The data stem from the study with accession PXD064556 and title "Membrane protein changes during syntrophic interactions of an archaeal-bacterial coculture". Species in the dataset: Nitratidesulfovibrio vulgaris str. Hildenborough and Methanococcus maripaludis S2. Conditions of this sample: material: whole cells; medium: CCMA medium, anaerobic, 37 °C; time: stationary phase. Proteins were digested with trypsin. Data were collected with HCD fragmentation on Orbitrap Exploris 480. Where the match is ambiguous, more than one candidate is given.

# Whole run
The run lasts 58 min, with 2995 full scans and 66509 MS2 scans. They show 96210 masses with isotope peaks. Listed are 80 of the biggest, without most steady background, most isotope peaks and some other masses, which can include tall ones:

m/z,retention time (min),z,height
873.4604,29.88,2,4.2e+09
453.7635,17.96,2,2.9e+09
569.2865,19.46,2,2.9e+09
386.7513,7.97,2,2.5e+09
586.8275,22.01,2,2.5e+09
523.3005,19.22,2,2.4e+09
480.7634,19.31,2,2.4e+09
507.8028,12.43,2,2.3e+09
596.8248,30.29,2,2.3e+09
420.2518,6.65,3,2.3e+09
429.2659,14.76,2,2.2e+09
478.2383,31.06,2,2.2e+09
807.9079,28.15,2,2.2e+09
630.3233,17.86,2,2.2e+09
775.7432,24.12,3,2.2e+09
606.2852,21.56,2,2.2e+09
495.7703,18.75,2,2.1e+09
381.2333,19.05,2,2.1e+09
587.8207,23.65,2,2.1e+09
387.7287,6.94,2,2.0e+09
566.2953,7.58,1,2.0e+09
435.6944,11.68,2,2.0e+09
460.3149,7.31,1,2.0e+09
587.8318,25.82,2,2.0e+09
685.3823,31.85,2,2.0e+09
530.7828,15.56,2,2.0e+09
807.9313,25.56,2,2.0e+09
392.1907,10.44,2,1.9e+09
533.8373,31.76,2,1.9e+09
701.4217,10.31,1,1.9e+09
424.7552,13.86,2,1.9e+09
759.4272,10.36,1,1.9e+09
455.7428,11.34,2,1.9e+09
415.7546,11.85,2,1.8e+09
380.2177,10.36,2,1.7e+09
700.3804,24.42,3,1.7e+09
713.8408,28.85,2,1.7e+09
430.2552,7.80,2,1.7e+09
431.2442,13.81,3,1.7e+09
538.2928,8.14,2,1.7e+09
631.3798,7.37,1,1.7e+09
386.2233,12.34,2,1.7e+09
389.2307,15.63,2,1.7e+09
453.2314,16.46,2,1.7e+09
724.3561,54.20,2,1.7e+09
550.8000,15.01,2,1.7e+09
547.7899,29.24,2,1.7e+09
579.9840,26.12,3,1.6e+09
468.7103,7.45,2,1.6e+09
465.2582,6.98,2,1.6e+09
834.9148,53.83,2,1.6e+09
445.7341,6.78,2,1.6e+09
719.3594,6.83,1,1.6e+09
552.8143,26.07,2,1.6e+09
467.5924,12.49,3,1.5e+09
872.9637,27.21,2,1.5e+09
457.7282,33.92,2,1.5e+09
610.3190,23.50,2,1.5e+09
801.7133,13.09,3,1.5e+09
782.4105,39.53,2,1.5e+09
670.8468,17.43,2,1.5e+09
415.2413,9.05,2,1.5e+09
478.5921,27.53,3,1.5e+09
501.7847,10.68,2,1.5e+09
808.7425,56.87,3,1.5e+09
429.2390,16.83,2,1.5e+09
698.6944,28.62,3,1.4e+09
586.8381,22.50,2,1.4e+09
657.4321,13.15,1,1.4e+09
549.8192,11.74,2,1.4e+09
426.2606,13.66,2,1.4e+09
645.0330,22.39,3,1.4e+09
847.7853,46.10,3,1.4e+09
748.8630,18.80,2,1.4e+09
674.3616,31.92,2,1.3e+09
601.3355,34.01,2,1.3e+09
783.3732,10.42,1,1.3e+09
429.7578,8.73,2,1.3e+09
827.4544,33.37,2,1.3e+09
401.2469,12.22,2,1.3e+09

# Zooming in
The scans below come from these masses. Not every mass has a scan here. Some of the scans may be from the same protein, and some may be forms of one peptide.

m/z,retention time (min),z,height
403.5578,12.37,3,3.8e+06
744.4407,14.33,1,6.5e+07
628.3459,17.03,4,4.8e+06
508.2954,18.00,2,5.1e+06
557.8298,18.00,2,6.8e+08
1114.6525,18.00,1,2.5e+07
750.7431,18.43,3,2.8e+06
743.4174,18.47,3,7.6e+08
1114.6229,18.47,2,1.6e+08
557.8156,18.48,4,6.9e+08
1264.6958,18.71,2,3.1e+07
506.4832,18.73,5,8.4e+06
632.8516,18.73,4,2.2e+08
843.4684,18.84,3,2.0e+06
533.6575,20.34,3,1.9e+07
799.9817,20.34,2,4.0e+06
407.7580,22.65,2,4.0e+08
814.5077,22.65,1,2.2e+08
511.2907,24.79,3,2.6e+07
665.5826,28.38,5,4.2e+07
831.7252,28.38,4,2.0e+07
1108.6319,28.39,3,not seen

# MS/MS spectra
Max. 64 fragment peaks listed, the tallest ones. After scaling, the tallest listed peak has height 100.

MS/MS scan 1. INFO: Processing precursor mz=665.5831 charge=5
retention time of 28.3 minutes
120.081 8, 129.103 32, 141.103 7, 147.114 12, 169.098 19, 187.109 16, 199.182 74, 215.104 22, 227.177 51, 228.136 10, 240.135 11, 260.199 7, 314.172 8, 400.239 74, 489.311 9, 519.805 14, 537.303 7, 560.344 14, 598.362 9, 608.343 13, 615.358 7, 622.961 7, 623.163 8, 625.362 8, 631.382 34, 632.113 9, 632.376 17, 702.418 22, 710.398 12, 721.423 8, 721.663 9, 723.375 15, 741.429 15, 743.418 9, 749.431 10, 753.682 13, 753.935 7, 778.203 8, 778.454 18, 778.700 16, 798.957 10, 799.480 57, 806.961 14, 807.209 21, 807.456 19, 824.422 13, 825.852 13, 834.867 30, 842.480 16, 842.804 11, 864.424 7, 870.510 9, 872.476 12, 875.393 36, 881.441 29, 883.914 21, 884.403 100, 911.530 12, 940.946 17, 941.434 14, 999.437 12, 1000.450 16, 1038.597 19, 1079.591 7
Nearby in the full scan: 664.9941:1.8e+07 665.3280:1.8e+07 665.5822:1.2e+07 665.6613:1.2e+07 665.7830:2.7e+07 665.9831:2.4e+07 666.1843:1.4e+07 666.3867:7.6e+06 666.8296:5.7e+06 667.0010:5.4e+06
Possible identities:
#1 VDVQLLKDGKVVASKFDTVDKPAAPAAATQLK (confidence 99%)
Fragment matches: 147.114 [y1], 260.199 [y2], 489.311 [y4], 560.344 [y5], 631.382 [y6], 702.418 [y7], 799.480 [y8], 400.239 [y8++], 870.510 [y9], 1038.597 [y11], 519.805 [y11++], 741.429 [y15++], 872.476 [y17++], 710.398 [y21+++], 743.418 [y22+++], 215.104 [b2], 314.172 [b3], 911.530 [b8], 598.362 [b11++], 1079.591 [b20++], 842.480 [b24+++], 129.103 [y1-H2O], 537.303 [b5-H2O], 187.109 [a2], 240.135 [int PAA], 120.081 [immonium F]

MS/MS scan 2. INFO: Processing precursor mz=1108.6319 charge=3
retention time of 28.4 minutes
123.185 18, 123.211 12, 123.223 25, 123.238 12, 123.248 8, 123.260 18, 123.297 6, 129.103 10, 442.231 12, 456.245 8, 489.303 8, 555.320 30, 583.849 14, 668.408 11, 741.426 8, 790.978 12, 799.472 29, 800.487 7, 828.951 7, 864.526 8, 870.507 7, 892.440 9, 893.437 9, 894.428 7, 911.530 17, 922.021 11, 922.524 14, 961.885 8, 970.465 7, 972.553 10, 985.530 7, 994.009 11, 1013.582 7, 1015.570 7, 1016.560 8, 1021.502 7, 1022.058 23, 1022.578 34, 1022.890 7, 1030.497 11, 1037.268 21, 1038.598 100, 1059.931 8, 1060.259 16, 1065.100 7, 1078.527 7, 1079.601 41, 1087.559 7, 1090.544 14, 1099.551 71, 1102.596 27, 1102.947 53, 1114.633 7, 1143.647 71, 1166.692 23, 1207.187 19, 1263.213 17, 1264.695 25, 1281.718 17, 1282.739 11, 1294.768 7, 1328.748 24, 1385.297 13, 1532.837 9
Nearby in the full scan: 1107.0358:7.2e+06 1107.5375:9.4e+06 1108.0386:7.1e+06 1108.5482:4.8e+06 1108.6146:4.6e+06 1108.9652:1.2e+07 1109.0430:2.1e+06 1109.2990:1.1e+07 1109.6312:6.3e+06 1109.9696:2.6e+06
Same neutral mass as scan 1, in a different charge state and at about the same time. Shared peaks include that scan's b8, b20++, y4, y8, y9, y11 and y15++.
Possible identities:
#1 VDVQLLKDGKVVASKFDTVDKPAAPAAATQLK (confidence 99%)
Fragment matches: 489.303 [y4], 799.472 [y8], 870.507 [y9], 1038.598 [y11], 1166.692 [y12], 583.849 [y12++], 1281.718 [y13], 741.426 [y15++], 1015.570 [y20++], 1065.100 [y21++], 1114.633 [y22++], 1207.187 [y24++], 1264.695 [y25++], 1328.748 [y26++], 1385.297 [y27++], 1037.268 [y30+++], 442.231 [b4], 555.320 [b5], 668.408 [b6], 911.530 [b8], 1294.768 [b12], 790.978 [b15++], 864.526 [b16++], 922.021 [b17++], 972.553 [b18++], 1022.058 [b19++], 1079.601 [b20++], 1143.647 [b21++], 1263.213 [b24++], 1532.837 [b30++], 129.103 [y1-H2O], 1013.582 [b19-NH3++], 1102.947 [parent-NH3+++], 922.524 [b17++ 13C]

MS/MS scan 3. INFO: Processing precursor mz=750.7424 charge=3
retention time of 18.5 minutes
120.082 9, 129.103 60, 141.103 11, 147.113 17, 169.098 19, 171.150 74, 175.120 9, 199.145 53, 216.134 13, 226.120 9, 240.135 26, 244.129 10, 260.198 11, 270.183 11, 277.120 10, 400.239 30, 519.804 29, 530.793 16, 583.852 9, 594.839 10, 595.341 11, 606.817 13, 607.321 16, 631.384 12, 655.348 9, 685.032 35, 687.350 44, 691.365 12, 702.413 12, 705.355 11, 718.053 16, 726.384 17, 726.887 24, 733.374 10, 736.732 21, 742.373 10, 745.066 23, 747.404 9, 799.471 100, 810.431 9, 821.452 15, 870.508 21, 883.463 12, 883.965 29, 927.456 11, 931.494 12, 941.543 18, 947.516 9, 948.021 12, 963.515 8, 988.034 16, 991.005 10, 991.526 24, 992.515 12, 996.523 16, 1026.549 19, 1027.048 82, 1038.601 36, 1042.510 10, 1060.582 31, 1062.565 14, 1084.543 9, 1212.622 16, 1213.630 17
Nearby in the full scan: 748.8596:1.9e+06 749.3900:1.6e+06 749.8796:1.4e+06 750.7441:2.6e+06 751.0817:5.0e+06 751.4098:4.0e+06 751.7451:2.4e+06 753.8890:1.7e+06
Against scan 2, the neutral mass is about 1073.67 Da lighter. The peaks in common include that scan's y8, y9, y11 and y12++. Moved by the same mass, divided by the ion's charge: that scan's b21++ to 606.817 (b11++ here), b24++ to 726.384 (b14++ here).
Possible identities:
#1 VVASKFDTVDKPAAPAAATQLK + a sodium ion in place of a proton (+21.982 Da) (site open) (confidence 90%)
Fragment matches: 147.113 [y1], 260.198 [y2], 631.384 [y6], 702.413 [y7], 799.471 [y8], 400.239 [y8++], 870.508 [y9], 941.543 [y10], 1038.601 [y11], 519.804 [y11++], 583.852 [y12++], 883.463 [y17++], 1026.549 [y20++], 199.145 [b2], 270.183 [b3], 747.404 [b7], 947.516 [b9], 1084.543 [b10], 1212.622 [b11], 606.817 [b11++], 655.348 [b12++], 726.384 [b14++], 810.431 [b16++], 129.103 [y1-H2O], 171.150 [a2], 745.066 [parent-NH3+++], 141.103 [int PA-CO], 169.098 [int PA], 216.134 [int SK], 226.120 [int AAT-H2O], 240.135 [int PAA], 244.129 [int AAT], 120.082 [immonium F], 607.321 [b11++ 13C], 726.887 [b14++ 13C], 1213.630 [b11 13C]

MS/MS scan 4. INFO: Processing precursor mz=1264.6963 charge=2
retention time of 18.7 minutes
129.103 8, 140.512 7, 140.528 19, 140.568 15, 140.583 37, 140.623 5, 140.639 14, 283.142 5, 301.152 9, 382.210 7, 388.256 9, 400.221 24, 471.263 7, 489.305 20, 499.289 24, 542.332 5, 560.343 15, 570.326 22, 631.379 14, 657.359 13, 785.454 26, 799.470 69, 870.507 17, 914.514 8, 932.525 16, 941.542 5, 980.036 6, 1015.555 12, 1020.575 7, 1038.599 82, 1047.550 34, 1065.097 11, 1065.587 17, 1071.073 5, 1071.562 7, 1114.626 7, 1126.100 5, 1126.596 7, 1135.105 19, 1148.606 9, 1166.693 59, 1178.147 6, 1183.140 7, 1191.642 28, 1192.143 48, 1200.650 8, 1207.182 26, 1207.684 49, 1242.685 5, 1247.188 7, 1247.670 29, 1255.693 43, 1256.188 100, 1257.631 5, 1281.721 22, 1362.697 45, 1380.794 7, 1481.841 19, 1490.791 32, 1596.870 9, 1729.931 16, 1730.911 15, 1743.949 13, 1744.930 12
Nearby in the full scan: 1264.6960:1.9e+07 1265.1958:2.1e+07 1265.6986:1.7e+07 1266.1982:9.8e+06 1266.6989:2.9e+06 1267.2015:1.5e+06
Relative to scan 2, this peptide measures about 795.50 Da lighter. Shared peaks include that scan's y9, y11, y12, y13, y20++, y21++, y22++ and y24++. Shifted by that mass, divided by the ion's charge: scan 2's b30++ to 1135.105 (b23++ here).
Possible identities:
#1 DGKVVASKFDTVDKPAAPAAATQLK (confidence 99%)
Fragment matches: 388.256 [y3], 489.305 [y4], 560.343 [y5], 631.379 [y6], 799.470 [y8], 870.507 [y9], 941.542 [y10], 1038.599 [y11], 1166.693 [y12], 1281.721 [y13], 1380.794 [y14], 1481.841 [y15], 1596.870 [y16], 1743.949 [y17], 980.036 [y19++], 1015.555 [y20++], 1065.097 [y21++], 1114.626 [y22++], 1207.182 [y24++], 301.152 [b3], 400.221 [b4], 499.289 [b5], 570.326 [b6], 657.359 [b7], 785.454 [b8], 932.525 [b9], 1047.550 [b10], 1148.606 [b11], 1247.670 [b12], 1362.697 [b13], 1490.791 [b14], 1729.931 [b17], 1071.073 [b22++], 1135.105 [b23++], 1191.642 [b24++], 129.103 [y1-H2O], 542.332 [y5-H2O], 283.142 [b3-H2O], 382.210 [b4-H2O], 914.514 [b9-H2O], 1126.100 [b23-H2O++], 1126.596 [b23-NH3++], 1255.693 [parent-H2O++], 1256.188 [parent-NH3++], 1192.143 [b24++ 13C], 1207.684 [y24++ 13C]

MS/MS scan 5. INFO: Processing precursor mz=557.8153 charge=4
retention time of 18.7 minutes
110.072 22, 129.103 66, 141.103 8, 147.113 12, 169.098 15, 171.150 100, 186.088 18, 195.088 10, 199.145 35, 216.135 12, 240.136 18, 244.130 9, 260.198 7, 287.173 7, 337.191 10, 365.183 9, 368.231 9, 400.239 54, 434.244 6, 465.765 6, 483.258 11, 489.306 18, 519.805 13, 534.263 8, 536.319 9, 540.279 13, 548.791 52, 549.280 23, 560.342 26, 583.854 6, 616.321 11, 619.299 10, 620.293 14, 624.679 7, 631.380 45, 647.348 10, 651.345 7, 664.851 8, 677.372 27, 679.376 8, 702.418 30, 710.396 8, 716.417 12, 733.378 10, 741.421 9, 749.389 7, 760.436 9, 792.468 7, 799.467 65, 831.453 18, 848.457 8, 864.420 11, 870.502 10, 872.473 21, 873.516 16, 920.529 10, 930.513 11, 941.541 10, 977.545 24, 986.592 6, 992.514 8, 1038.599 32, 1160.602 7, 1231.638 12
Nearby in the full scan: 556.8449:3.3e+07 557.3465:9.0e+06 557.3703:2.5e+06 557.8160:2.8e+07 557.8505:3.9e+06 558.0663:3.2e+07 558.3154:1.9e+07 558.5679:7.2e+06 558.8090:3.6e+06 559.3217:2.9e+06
Compared with scan 3, this peptide measures about 21.97 Da lighter. Recurring here: that scan's y7, y8, y8++, y9, y10, y11, y11++ and y12++. Shifted by that mass, divided by the ion's charge: scan 3's y17++ to 872.473.
Possible identities:
#1 VVASKFDTVDKPAAPAAATQLK (confidence 99%)
Fragment matches: 147.113 [y1], 260.198 [y2], 489.306 [y4], 560.342 [y5], 631.380 [y6], 702.418 [y7], 799.467 [y8], 400.239 [y8++], 870.502 [y9], 941.541 [y10], 1038.599 [y11], 519.805 [y11++], 583.854 [y12++], 741.421 [y15++], 872.473 [y17++], 624.679 [y18+++], 677.372 [y20+++], 710.396 [y21+++], 199.145 [b2], 848.457 [b8], 129.103 [y1-H2O], 171.150 [a2], 141.103 [int PA-CO], 169.098 [int PA], 216.135 [int SK], 240.136 [int PAA], 244.130 [int DK], 287.173 [int ASK], 337.191 [int PAAP], 368.231 [int KPAA], 434.244 [int ASKF], 540.279 [int PAAATQ]
Probably mixed in: HGQIVEYLR, 2+, precursor 557.81. Ions: 195.088 [b2], 679.376 [y5], 792.468 [y6], 920.529 [y7], 977.545 [y8]

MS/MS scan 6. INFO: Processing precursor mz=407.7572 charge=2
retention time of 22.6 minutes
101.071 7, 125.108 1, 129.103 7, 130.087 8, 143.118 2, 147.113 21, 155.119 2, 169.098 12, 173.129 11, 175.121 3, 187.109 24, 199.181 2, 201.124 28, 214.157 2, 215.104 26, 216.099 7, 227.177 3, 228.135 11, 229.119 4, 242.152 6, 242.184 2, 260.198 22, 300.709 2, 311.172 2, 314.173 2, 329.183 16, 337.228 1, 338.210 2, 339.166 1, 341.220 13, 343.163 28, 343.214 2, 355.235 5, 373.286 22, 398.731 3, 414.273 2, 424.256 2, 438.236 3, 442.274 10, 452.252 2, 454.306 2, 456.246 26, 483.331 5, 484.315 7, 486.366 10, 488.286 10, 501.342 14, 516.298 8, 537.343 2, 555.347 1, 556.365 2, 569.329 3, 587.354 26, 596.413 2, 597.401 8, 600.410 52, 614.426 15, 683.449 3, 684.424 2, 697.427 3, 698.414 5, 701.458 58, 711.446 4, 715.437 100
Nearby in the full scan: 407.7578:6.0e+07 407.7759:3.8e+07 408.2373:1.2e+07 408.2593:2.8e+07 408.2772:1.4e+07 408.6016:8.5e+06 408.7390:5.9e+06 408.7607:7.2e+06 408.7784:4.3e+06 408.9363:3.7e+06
Against scan 1, this peptide measures about 2509.38 Da lighter. Recurring here: that scan's b2, b3, y1 and y2.
Possible identities:
#1 VDVQLLK (confidence 99%)
Fragment matches: 147.113 [y1], 260.198 [y2], 373.286 [y3], 501.342 [y4], 600.410 [y5], 300.709 [y5++], 715.437 [y6], 215.104 [b2], 314.173 [b3], 129.103 [y1-H2O], 130.087 [y1-NH3], 483.331 [y4-H2O], 484.315 [y4-NH3], 697.427 [y6-H2O], 698.414 [y6-NH3], 187.109 [a2], 199.181 [int LL-CO], 214.157 [int QL-CO], 227.177 [int LL], 228.135 [int VQ], 242.152 [int QL], 341.220 [int VQL], 343.163 [int DVQ], 355.235 [int QLL], 454.306 [int VQLL], 456.246 [int DVQL], 101.071 [immonium Q]

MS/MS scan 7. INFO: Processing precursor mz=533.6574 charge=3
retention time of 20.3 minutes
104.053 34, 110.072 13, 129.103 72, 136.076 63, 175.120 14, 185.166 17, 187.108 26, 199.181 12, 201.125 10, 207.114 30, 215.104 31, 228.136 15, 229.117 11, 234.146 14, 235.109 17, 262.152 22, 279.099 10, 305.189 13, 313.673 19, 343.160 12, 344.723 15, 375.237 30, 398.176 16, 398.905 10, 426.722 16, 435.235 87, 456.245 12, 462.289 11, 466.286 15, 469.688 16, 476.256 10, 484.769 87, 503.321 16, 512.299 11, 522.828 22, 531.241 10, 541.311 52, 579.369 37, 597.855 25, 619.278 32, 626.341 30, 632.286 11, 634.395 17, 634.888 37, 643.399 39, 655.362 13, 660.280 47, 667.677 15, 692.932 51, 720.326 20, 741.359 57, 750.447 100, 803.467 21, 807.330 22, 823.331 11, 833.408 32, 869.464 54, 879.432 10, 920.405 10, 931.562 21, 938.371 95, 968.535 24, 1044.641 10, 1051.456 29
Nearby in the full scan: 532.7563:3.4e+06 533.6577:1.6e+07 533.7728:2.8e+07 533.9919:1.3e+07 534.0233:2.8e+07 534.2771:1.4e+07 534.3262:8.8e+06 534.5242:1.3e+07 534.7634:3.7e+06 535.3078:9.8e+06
Relative to scan 6, this peptide measures about 784.45 Da heavier. Recurring here: scan 6's b2. Moved by the same mass, divided by the ion's charge: scan 6's y1 to 931.562 (y9 here), y2 to 1044.641 (y10 here), y5++ to 692.932 (y13++ here).
Possible identities:
#1 VDVQLLKDGKVVASK (confidence 99%)
Fragment matches: 234.146 [y2], 503.321 [y5], 344.723 [y7++], 803.467 [y8], 931.562 [y9], 466.286 [y9++], 1044.641 [y10], 522.828 [y10++], 579.369 [y11++], 643.399 [y12++], 692.932 [y13++], 462.289 [y13+++], 750.447 [y14++], 215.104 [b2], 129.103 [y1-H2O], 634.395 [y12-H2O++], 634.888 [y12-NH3++], 187.108 [a2], 456.245 [int DVQL]
Probably mixed in: MNREEYDLLVKDNHISR, 4+, precursor 533.77. Ions: 175.120 [y1], 262.152 [y2], 375.237 [y3], 512.299 [y4], 531.241 [b4], 626.341 [y5], 660.280 [b5], 869.464 [y7], 938.371 [b7], 968.535 [y8], 1051.456 [b8]

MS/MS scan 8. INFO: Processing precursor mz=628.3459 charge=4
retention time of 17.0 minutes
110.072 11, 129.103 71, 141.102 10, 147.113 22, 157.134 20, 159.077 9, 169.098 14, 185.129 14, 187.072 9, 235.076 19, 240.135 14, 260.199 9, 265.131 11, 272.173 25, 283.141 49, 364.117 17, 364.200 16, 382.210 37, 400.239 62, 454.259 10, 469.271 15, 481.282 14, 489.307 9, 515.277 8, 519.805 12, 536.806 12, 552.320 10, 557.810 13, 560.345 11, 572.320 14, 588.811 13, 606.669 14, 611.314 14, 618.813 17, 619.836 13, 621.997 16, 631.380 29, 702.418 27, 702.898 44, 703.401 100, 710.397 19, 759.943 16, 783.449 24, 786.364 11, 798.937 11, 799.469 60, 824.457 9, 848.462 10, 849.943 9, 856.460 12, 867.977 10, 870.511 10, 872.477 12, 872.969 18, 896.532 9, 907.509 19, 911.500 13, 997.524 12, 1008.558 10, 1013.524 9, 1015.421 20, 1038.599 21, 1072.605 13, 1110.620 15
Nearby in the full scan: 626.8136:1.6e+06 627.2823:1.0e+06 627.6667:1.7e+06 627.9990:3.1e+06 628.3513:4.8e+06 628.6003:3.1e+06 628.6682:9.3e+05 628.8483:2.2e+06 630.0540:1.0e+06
Compared with scan 4, the neutral mass is about 18.02 Da lighter. Recurring here: scan 4's y4, y5, y6, y8, y9 and y11.
Possible identities:
#1 D[Dehydrated]GKVVASKFDTVDKPAAPAAATQLK (confidence 85%)
#2 something else (confidence 15%)
Fragment matches: 147.113 [y1], 260.199 [y2], 489.307 [y4], 560.345 [y5], 631.380 [y6], 702.418 [y7], 799.469 [y8], 400.239 [y8++], 870.511 [y9], 1038.599 [y11], 519.805 [y11++], 798.937 [y16++], 872.477 [y17++], 710.397 [y21+++], 283.141 [b3], 382.210 [b4], 481.282 [b5], 552.320 [b6], 515.277 [b10++], 856.460 [b17++], 129.103 [y1-H2O], 265.131 [b3-H2O], 364.200 [b4-H2O], 240.135 [int PAA]

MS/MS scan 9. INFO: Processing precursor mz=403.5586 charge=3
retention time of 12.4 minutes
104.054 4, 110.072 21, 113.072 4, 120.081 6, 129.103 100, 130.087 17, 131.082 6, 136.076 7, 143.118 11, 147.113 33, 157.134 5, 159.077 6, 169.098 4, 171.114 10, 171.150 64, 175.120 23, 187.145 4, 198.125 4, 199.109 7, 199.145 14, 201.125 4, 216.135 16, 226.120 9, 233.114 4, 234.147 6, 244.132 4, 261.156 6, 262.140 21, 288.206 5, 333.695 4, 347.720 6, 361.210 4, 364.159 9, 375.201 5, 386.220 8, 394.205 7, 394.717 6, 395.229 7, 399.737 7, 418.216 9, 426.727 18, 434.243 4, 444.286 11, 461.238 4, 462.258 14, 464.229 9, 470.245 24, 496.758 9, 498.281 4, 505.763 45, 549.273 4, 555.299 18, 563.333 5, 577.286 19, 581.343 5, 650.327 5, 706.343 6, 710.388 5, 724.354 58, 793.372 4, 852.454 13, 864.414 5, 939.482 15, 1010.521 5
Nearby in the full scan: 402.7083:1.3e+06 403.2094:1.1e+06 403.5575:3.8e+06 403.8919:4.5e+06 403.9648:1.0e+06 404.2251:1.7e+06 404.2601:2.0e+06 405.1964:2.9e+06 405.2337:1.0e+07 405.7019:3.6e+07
Compared with scan 3, the neutral mass is about 1041.55 Da lighter. Shared peaks include that scan's b2 and y1. Shifted by that mass, divided by the ion's charge: that scan's y20++ to 505.763 (y9++ here).
Possible identities:
#1 VVASKFDTVDK (confidence 99%)
Fragment matches: 147.113 [y1], 262.140 [y2], 361.210 [y3], 462.258 [y4], 577.286 [y5], 724.354 [y6], 852.454 [y7], 426.727 [y7++], 939.482 [y8], 470.245 [y8++], 1010.521 [y9], 505.763 [y9++], 555.299 [y10++], 199.145 [b2], 129.103 [y1-H2O], 130.087 [y1-NH3], 244.132 [y2-H2O], 706.343 [y6-H2O], 418.216 [y7-NH3++], 461.238 [y8-H2O++], 496.758 [y9-H2O++], 171.150 [a2], 131.082 [int AS-CO], 143.118 [int VA-CO], 159.077 [int AS], 171.114 [int VA], 198.125 [int SK-H2O], 201.125 [int TV], 216.135 [int SK], 434.243 [int ASKF], 120.081 [immonium F]

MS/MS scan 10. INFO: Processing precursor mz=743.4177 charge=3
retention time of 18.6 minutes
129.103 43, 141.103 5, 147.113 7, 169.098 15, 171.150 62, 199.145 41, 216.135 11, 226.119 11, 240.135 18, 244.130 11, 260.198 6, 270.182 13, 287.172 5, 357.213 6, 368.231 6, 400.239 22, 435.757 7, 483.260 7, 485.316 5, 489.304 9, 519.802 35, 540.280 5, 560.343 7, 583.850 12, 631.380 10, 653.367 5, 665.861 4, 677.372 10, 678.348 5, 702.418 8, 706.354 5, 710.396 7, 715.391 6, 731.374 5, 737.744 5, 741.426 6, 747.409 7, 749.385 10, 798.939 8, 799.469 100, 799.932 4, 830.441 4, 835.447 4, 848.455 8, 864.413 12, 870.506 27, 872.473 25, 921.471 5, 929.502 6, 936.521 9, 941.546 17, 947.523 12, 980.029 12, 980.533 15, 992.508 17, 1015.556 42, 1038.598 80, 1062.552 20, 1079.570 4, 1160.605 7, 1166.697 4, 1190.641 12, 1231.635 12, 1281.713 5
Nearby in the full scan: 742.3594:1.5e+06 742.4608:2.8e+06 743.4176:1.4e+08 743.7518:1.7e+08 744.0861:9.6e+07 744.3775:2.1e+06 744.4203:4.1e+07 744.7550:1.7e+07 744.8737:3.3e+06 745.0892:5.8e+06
The same neutral mass as scan 5, at another charge and at about the same time. The peaks in common include scan 5's y10, y11, y11++, y12++, y15++, y17++, y20+++ and y21+++.
Possible identities:
#1 VVASKFDTVDKPAAPAAATQLK (confidence 99%)
Fragment matches: 147.113 [y1], 260.198 [y2], 489.304 [y4], 560.343 [y5], 631.380 [y6], 702.418 [y7], 799.469 [y8], 400.239 [y8++], 870.506 [y9], 435.757 [y9++], 941.546 [y10], 1038.598 [y11], 519.802 [y11++], 1166.697 [y12], 583.850 [y12++], 1281.713 [y13], 741.426 [y15++], 798.939 [y16++], 872.473 [y17++], 936.521 [y18++], 980.029 [y19++], 1015.556 [y20++], 677.372 [y20+++], 710.396 [y21+++], 199.145 [b2], 270.182 [b3], 357.213 [b4], 485.316 [b5], 747.409 [b7], 848.455 [b8], 947.523 [b9], 1062.552 [b10], 1190.641 [b11], 715.391 [b14++], 129.103 [y1-H2O], 830.441 [b8-H2O], 929.502 [b9-H2O], 171.150 [a2], 737.744 [parent-NH3+++], 141.103 [int PA-CO], 169.098 [int PA], 216.135 [int SK], 240.135 [int PAA], 244.130 [int DK], 287.172 [int ASK], 368.231 [int KPAA], 540.280 [int PAAATQ], 980.533 [y19++ 13C]

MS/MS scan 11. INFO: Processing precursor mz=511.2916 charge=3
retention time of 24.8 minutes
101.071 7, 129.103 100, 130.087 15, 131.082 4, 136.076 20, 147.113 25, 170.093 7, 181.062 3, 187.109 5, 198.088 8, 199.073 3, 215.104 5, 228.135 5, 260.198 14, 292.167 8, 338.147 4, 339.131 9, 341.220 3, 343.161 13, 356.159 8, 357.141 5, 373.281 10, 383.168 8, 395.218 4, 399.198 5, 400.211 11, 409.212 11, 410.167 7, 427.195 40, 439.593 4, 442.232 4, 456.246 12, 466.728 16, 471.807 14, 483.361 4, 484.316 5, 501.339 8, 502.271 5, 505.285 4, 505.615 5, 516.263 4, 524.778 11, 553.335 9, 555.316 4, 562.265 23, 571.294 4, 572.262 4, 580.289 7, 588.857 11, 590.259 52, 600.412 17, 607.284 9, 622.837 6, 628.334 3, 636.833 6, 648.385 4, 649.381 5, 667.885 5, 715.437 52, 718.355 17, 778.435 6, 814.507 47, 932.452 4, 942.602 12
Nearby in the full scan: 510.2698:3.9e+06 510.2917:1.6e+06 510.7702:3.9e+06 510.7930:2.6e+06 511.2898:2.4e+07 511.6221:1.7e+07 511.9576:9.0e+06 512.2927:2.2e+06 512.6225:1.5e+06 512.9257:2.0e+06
Compared with scan 6, the neutral mass is about 717.35 Da heavier. Recurring here: scan 6's y1, y2, y3, y4, y5 and y6. Moved by the same mass: that scan's b2 to 932.452 (b9 here).
Possible identities:
#1 QS[Dehydrated]GTAYKVDVQLLK (confidence 65%)
#2 QSGT[Dehydrated]AYKVDVQLLK (confidence 20%)
These differ only in where the modification sits.
Fragment matches, taking the likeliest candidate: 147.113 [y1], 260.198 [y2], 373.281 [y3], 501.339 [y4], 600.412 [y5], 715.437 [y6], 814.507 [y7], 942.602 [y8], 471.807 [y8++], 553.335 [y9++], 588.857 [y10++], 667.885 [y12++], 198.088 [b2], 356.159 [b4], 427.195 [b5], 590.259 [b6], 718.355 [b7], 409.212 [b8++], 932.452 [b9], 466.728 [b9++], 516.263 [b10++], 580.289 [b11++], 636.833 [b12++], 129.103 [y1-H2O], 130.087 [y1-NH3], 484.316 [y4-NH3], 181.062 [b2-NH3], 338.147 [b4-H2O], 339.131 [b4-NH3], 410.167 [b5-NH3], 400.211 [b8-H2O++], 571.294 [b11-H2O++], 101.071 [a1], 170.093 [a2], 399.198 [a5], 562.265 [a6], 505.285 [parent-H2O+++], 505.615 [parent-NH3+++], 187.109 [int VD-CO], 215.104 [int VD], 228.135 [int VQ], 292.167 [int YK], 341.220 [int VQL], 343.161 [int DVQ], 442.232 [int VDVQ], 456.246 [int DVQL], 136.076 [immonium Y]

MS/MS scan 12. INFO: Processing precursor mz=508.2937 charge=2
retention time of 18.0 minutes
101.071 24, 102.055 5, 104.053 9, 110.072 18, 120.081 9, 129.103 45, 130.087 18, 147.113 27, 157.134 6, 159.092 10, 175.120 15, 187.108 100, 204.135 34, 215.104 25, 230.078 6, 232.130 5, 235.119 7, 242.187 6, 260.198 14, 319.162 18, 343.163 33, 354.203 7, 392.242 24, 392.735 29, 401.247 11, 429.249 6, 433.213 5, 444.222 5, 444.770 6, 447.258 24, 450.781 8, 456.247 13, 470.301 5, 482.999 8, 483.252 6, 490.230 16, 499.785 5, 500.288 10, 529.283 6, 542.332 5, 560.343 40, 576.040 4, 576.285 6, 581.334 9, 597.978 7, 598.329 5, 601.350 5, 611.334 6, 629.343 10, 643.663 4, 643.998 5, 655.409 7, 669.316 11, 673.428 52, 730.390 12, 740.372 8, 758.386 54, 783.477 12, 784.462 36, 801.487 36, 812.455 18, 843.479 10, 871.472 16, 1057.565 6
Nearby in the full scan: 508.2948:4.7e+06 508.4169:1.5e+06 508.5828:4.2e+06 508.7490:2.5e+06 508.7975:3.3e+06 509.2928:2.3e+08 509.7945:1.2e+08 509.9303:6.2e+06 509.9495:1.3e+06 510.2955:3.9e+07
Possible identities:
#1 DVQLLKDGK (confidence 99%)
Fragment matches: 147.113 [y1], 204.135 [y2], 319.162 [y3], 447.258 [y4], 560.343 [y5], 673.428 [y6], 801.487 [y7], 401.247 [y7++], 450.781 [y8++], 215.104 [b2], 343.163 [b3], 456.247 [b4], 812.455 [b7], 129.103 [y1-H2O], 130.087 [y1-NH3], 429.249 [y4-H2O], 542.332 [y5-H2O], 783.477 [y7-H2O], 784.462 [y7-NH3], 392.242 [y7-H2O++], 392.735 [y7-NH3++], 187.108 [a2], 499.785 [parent-NH3++], 242.187 [int LK], 470.301 [int LLKD], 101.071 [immonium Q]

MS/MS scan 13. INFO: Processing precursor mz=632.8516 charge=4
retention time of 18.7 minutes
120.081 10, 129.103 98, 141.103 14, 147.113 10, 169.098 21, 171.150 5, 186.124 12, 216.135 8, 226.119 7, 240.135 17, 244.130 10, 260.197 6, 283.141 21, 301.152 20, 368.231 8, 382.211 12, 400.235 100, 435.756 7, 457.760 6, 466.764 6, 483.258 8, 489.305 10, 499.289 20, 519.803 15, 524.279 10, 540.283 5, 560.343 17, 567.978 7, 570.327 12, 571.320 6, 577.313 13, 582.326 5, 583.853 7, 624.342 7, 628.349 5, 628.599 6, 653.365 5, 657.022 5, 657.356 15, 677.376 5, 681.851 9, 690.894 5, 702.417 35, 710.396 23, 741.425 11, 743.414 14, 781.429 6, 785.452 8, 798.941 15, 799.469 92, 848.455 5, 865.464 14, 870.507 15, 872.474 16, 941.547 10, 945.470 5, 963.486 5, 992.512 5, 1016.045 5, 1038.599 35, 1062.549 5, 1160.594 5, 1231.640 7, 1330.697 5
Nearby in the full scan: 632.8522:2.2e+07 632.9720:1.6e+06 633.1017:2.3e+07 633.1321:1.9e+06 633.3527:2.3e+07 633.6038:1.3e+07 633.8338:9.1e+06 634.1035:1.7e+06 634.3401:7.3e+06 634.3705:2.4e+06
Same neutral mass as scan 4, at another charge and at about the same time. The peaks in common include scan 4's b7, b8, y4, y5, y8, y9, y10 and y11.
Possible identities:
#1 DGKVVASKFDTVDKPAAPAAATQLK (confidence 99%)
Fragment matches: 147.113 [y1], 260.197 [y2], 489.305 [y4], 560.343 [y5], 702.417 [y7], 799.469 [y8], 400.235 [y8++], 870.507 [y9], 435.756 [y9++], 941.547 [y10], 1038.599 [y11], 519.803 [y11++], 583.853 [y12++], 690.894 [y14++], 741.425 [y15++], 798.941 [y16++], 872.474 [y17++], 677.376 [y20+++], 710.396 [y21+++], 743.414 [y22+++], 301.152 [b3], 499.289 [b5], 570.327 [b6], 657.356 [b7], 785.452 [b8], 466.764 [b9++], 524.279 [b10++], 624.342 [b12++], 681.851 [b13++], 865.464 [b17++], 577.313 [b17+++], 657.022 [b20+++], 129.103 [y1-H2O], 283.141 [b3-H2O], 382.211 [b4-H2O], 457.760 [b9-H2O++], 1062.549 [b22-NH3++], 628.349 [parent-H2O++++], 628.599 [parent-NH3++++], 141.103 [int PA-CO], 169.098 [int PA], 186.124 [int GK], 216.135 [int SK], 240.135 [int PAA], 244.130 [int DK], 368.231 [int KPAA], 540.283 [int PAAATQ], 120.081 [immonium F]

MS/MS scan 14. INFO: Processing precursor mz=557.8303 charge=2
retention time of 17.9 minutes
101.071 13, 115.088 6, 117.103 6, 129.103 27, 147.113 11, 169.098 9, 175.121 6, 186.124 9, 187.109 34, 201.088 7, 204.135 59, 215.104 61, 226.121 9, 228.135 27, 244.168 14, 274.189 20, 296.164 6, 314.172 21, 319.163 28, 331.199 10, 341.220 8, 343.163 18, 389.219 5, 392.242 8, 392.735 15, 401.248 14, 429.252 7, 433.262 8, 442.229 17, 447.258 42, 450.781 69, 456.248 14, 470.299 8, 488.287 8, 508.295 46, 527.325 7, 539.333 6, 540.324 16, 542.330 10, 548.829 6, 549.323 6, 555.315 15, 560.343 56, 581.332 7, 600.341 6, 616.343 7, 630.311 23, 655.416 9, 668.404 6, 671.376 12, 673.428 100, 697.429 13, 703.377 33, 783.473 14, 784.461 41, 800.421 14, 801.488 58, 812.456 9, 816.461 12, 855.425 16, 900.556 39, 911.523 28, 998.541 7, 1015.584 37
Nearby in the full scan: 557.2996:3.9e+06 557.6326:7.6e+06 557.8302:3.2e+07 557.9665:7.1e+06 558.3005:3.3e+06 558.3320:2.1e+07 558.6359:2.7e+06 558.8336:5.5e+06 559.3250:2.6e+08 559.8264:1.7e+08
Against scan 12, this peptide measures about 99.07 Da heavier. The two peak together, so the shorter may have broken off the longer in the ion source. The peaks in common include that scan's y2, y3, y4, y5, y6, y7, y7++ and y8++. Shifted by that mass: scan 12's b2 to 314.172 (b3 here), b3 to 442.229 (b4 here), b4 to 555.315 (b5 here), b7 to 911.523 (b8 here).
Possible identities:
#1 VDVQLLKDGK (confidence 99%)
Fragment matches: 147.113 [y1], 204.135 [y2], 319.163 [y3], 447.258 [y4], 560.343 [y5], 673.428 [y6], 801.488 [y7], 401.248 [y7++], 900.556 [y8], 450.781 [y8++], 1015.584 [y9], 508.295 [y9++], 215.104 [b2], 314.172 [b3], 442.229 [b4], 555.315 [b5], 668.404 [b6], 911.523 [b8], 129.103 [y1-H2O], 429.252 [y4-H2O], 542.330 [y5-H2O], 655.416 [y6-H2O], 783.473 [y7-H2O], 784.461 [y7-NH3], 392.242 [y7-H2O++], 392.735 [y7-NH3++], 296.164 [b3-H2O], 187.109 [a2], 527.325 [a5], 548.829 [parent-H2O++], 228.135 [int VQ], 341.220 [int VQL], 343.163 [int DVQ], 456.248 [int DVQL], 470.299 [int LLKD], 101.071 [immonium Q]
Probably mixed in: GKLESDPQISQVDVR, 3+, precursor 557.63. Ions: 175.121 [y1], 186.124 [b2], 274.189 [y2], 389.219 [y3], 488.287 [y4], 616.343 [y5], 630.311 [b6], 703.377 [y6], 816.461 [y7], 855.425 [b8]

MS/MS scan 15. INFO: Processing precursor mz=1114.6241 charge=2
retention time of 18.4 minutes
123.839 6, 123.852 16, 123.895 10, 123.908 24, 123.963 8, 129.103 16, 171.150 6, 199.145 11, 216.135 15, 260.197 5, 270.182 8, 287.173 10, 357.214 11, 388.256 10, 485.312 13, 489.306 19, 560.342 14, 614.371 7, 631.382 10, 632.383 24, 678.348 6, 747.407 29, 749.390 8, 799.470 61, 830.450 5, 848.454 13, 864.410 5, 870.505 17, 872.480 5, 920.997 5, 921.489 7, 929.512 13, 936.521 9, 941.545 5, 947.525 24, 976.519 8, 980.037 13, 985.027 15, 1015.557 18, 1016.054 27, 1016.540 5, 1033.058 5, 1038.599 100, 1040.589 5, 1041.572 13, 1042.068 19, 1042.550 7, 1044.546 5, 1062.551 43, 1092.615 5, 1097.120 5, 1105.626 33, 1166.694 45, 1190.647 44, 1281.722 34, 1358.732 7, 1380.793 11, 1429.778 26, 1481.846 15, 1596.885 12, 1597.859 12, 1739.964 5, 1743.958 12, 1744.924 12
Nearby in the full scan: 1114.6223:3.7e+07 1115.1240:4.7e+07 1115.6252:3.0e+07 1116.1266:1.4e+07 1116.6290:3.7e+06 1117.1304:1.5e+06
Same neutral mass as scan 5, in a different charge state and at about the same time. The peaks in common include that scan's y4, y5, y6, y8, y9, y10, y11 and y17++.
Possible identities:
#1 VVASKFDTVDKPAAPAAATQLK (confidence 99%)
Fragment matches: 260.197 [y2], 388.256 [y3], 489.306 [y4], 560.342 [y5], 631.382 [y6], 799.470 [y8], 870.505 [y9], 941.545 [y10], 1038.599 [y11], 1166.694 [y12], 1281.722 [y13], 1380.793 [y14], 1481.846 [y15], 872.480 [y17++], 936.521 [y18++], 980.037 [y19++], 1015.557 [y20++], 199.145 [b2], 270.182 [b3], 357.214 [b4], 485.312 [b5], 632.383 [b6], 747.407 [b7], 848.454 [b8], 947.525 [b9], 1062.551 [b10], 1190.647 [b11], 1358.732 [b13], 1429.778 [b14], 1597.859 [b16], 920.997 [b19++], 985.027 [b20++], 1041.572 [b21++], 129.103 [y1-H2O], 614.371 [b6-H2O], 830.450 [b8-H2O], 929.512 [b9-H2O], 1044.546 [b10-H2O], 976.519 [b20-NH3++], 1033.058 [b21-NH3++], 171.150 [a2], 1105.626 [parent-H2O++], 216.135 [int SK], 287.173 [int ASK], 1016.054 [y20++ 13C], 1042.068 [b21++ 13C]

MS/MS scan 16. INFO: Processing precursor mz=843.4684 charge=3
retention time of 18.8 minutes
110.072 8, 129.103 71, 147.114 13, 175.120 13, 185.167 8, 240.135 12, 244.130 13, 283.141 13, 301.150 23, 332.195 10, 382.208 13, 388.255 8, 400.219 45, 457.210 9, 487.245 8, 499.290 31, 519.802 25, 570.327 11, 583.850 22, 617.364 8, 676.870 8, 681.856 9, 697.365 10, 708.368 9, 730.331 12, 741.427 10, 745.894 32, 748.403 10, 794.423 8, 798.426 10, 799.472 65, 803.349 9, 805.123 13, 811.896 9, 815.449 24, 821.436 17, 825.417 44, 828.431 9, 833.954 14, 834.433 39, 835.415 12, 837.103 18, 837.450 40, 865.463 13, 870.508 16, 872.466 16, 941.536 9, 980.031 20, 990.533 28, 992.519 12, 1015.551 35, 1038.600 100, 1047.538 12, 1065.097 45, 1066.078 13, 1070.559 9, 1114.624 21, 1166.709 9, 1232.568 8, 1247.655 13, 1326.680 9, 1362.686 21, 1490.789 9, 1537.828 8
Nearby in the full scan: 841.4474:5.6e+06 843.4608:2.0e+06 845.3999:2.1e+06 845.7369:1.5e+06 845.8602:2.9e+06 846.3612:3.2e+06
Same neutral mass as scan 4, at another charge and at about the same time. Recurring here: scan 4's y9, y10, y11, y12, y19++, y20++, y21++ and y22++.
Possible identities:
#1 DGKVVASKFDTVDKPAAPAAATQLK (confidence 99%)
Fragment matches: 147.114 [y1], 388.255 [y3], 799.472 [y8], 870.508 [y9], 941.536 [y10], 1038.600 [y11], 519.802 [y11++], 1166.709 [y12], 583.850 [y12++], 741.427 [y15++], 872.466 [y17++], 980.031 [y19++], 1015.551 [y20++], 1065.097 [y21++], 1114.624 [y22++], 805.123 [y24+++], 301.150 [b3], 400.219 [b4], 499.290 [b5], 570.327 [b6], 1047.538 [b10], 1247.655 [b12], 1362.686 [b13], 681.856 [b13++], 1490.789 [b14], 745.894 [b14++], 794.423 [b15++], 865.463 [b17++], 129.103 [y1-H2O], 283.141 [b3-H2O], 382.208 [b4-H2O], 821.436 [b16-NH3++], 837.450 [parent-H2O+++], 240.135 [int PAA], 244.130 [int DK]

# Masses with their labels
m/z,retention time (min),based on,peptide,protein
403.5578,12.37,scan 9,VVASKFDTVDK,slp
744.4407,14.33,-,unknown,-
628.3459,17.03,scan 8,D[Dehydrated]GKVVASKFDTVDKPAAPAAATQLK,slp
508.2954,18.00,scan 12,DVQLLKDGK,slp
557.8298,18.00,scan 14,VDVQLLKDGK,slp
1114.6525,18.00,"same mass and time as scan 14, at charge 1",VDVQLLKDGK,slp
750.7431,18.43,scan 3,VVASKFDTVDKPAAPAAATQLK with a sodium ion in place of a proton (+21.982 Da); the site is not settled,slp
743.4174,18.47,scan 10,VVASKFDTVDKPAAPAAATQLK,slp
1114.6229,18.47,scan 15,VVASKFDTVDKPAAPAAATQLK,slp
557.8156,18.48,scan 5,VVASKFDTVDKPAAPAAATQLK,slp
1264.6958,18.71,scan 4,DGKVVASKFDTVDKPAAPAAATQLK,slp
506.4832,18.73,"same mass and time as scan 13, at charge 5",DGKVVASKFDTVDKPAAPAAATQLK,slp
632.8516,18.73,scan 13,DGKVVASKFDTVDKPAAPAAATQLK,slp
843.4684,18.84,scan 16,DGKVVASKFDTVDKPAAPAAATQLK,slp
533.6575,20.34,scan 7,VDVQLLKDGKVVASK,slp
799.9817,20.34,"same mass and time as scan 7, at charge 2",VDVQLLKDGKVVASK,slp
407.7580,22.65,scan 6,VDVQLLK,slp
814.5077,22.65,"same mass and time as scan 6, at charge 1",VDVQLLK,slp
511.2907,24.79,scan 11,QS[Dehydrated]GTAYKVDVQLLK (site uncertain),slp
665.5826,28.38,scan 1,VDVQLLKDGKVVASKFDTVDKPAAPAAATQLK,slp
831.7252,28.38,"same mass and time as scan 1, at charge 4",VDVQLLKDGKVVASKFDTVDKPAAPAAATQLK,slp
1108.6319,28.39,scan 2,VDVQLLKDGKVVASKFDTVDKPAAPAAATQLK,slp

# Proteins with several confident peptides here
- Scans 1, 2, 3, 4, 5, 6, 7, 8, 9, 10, 11, 12, 13, 14, 15 and 16: 9 peptides of S-layer protein (slp, Q6M088, Methanococcus maripaludis). These scans cover residues 303-341 of its 575 residues.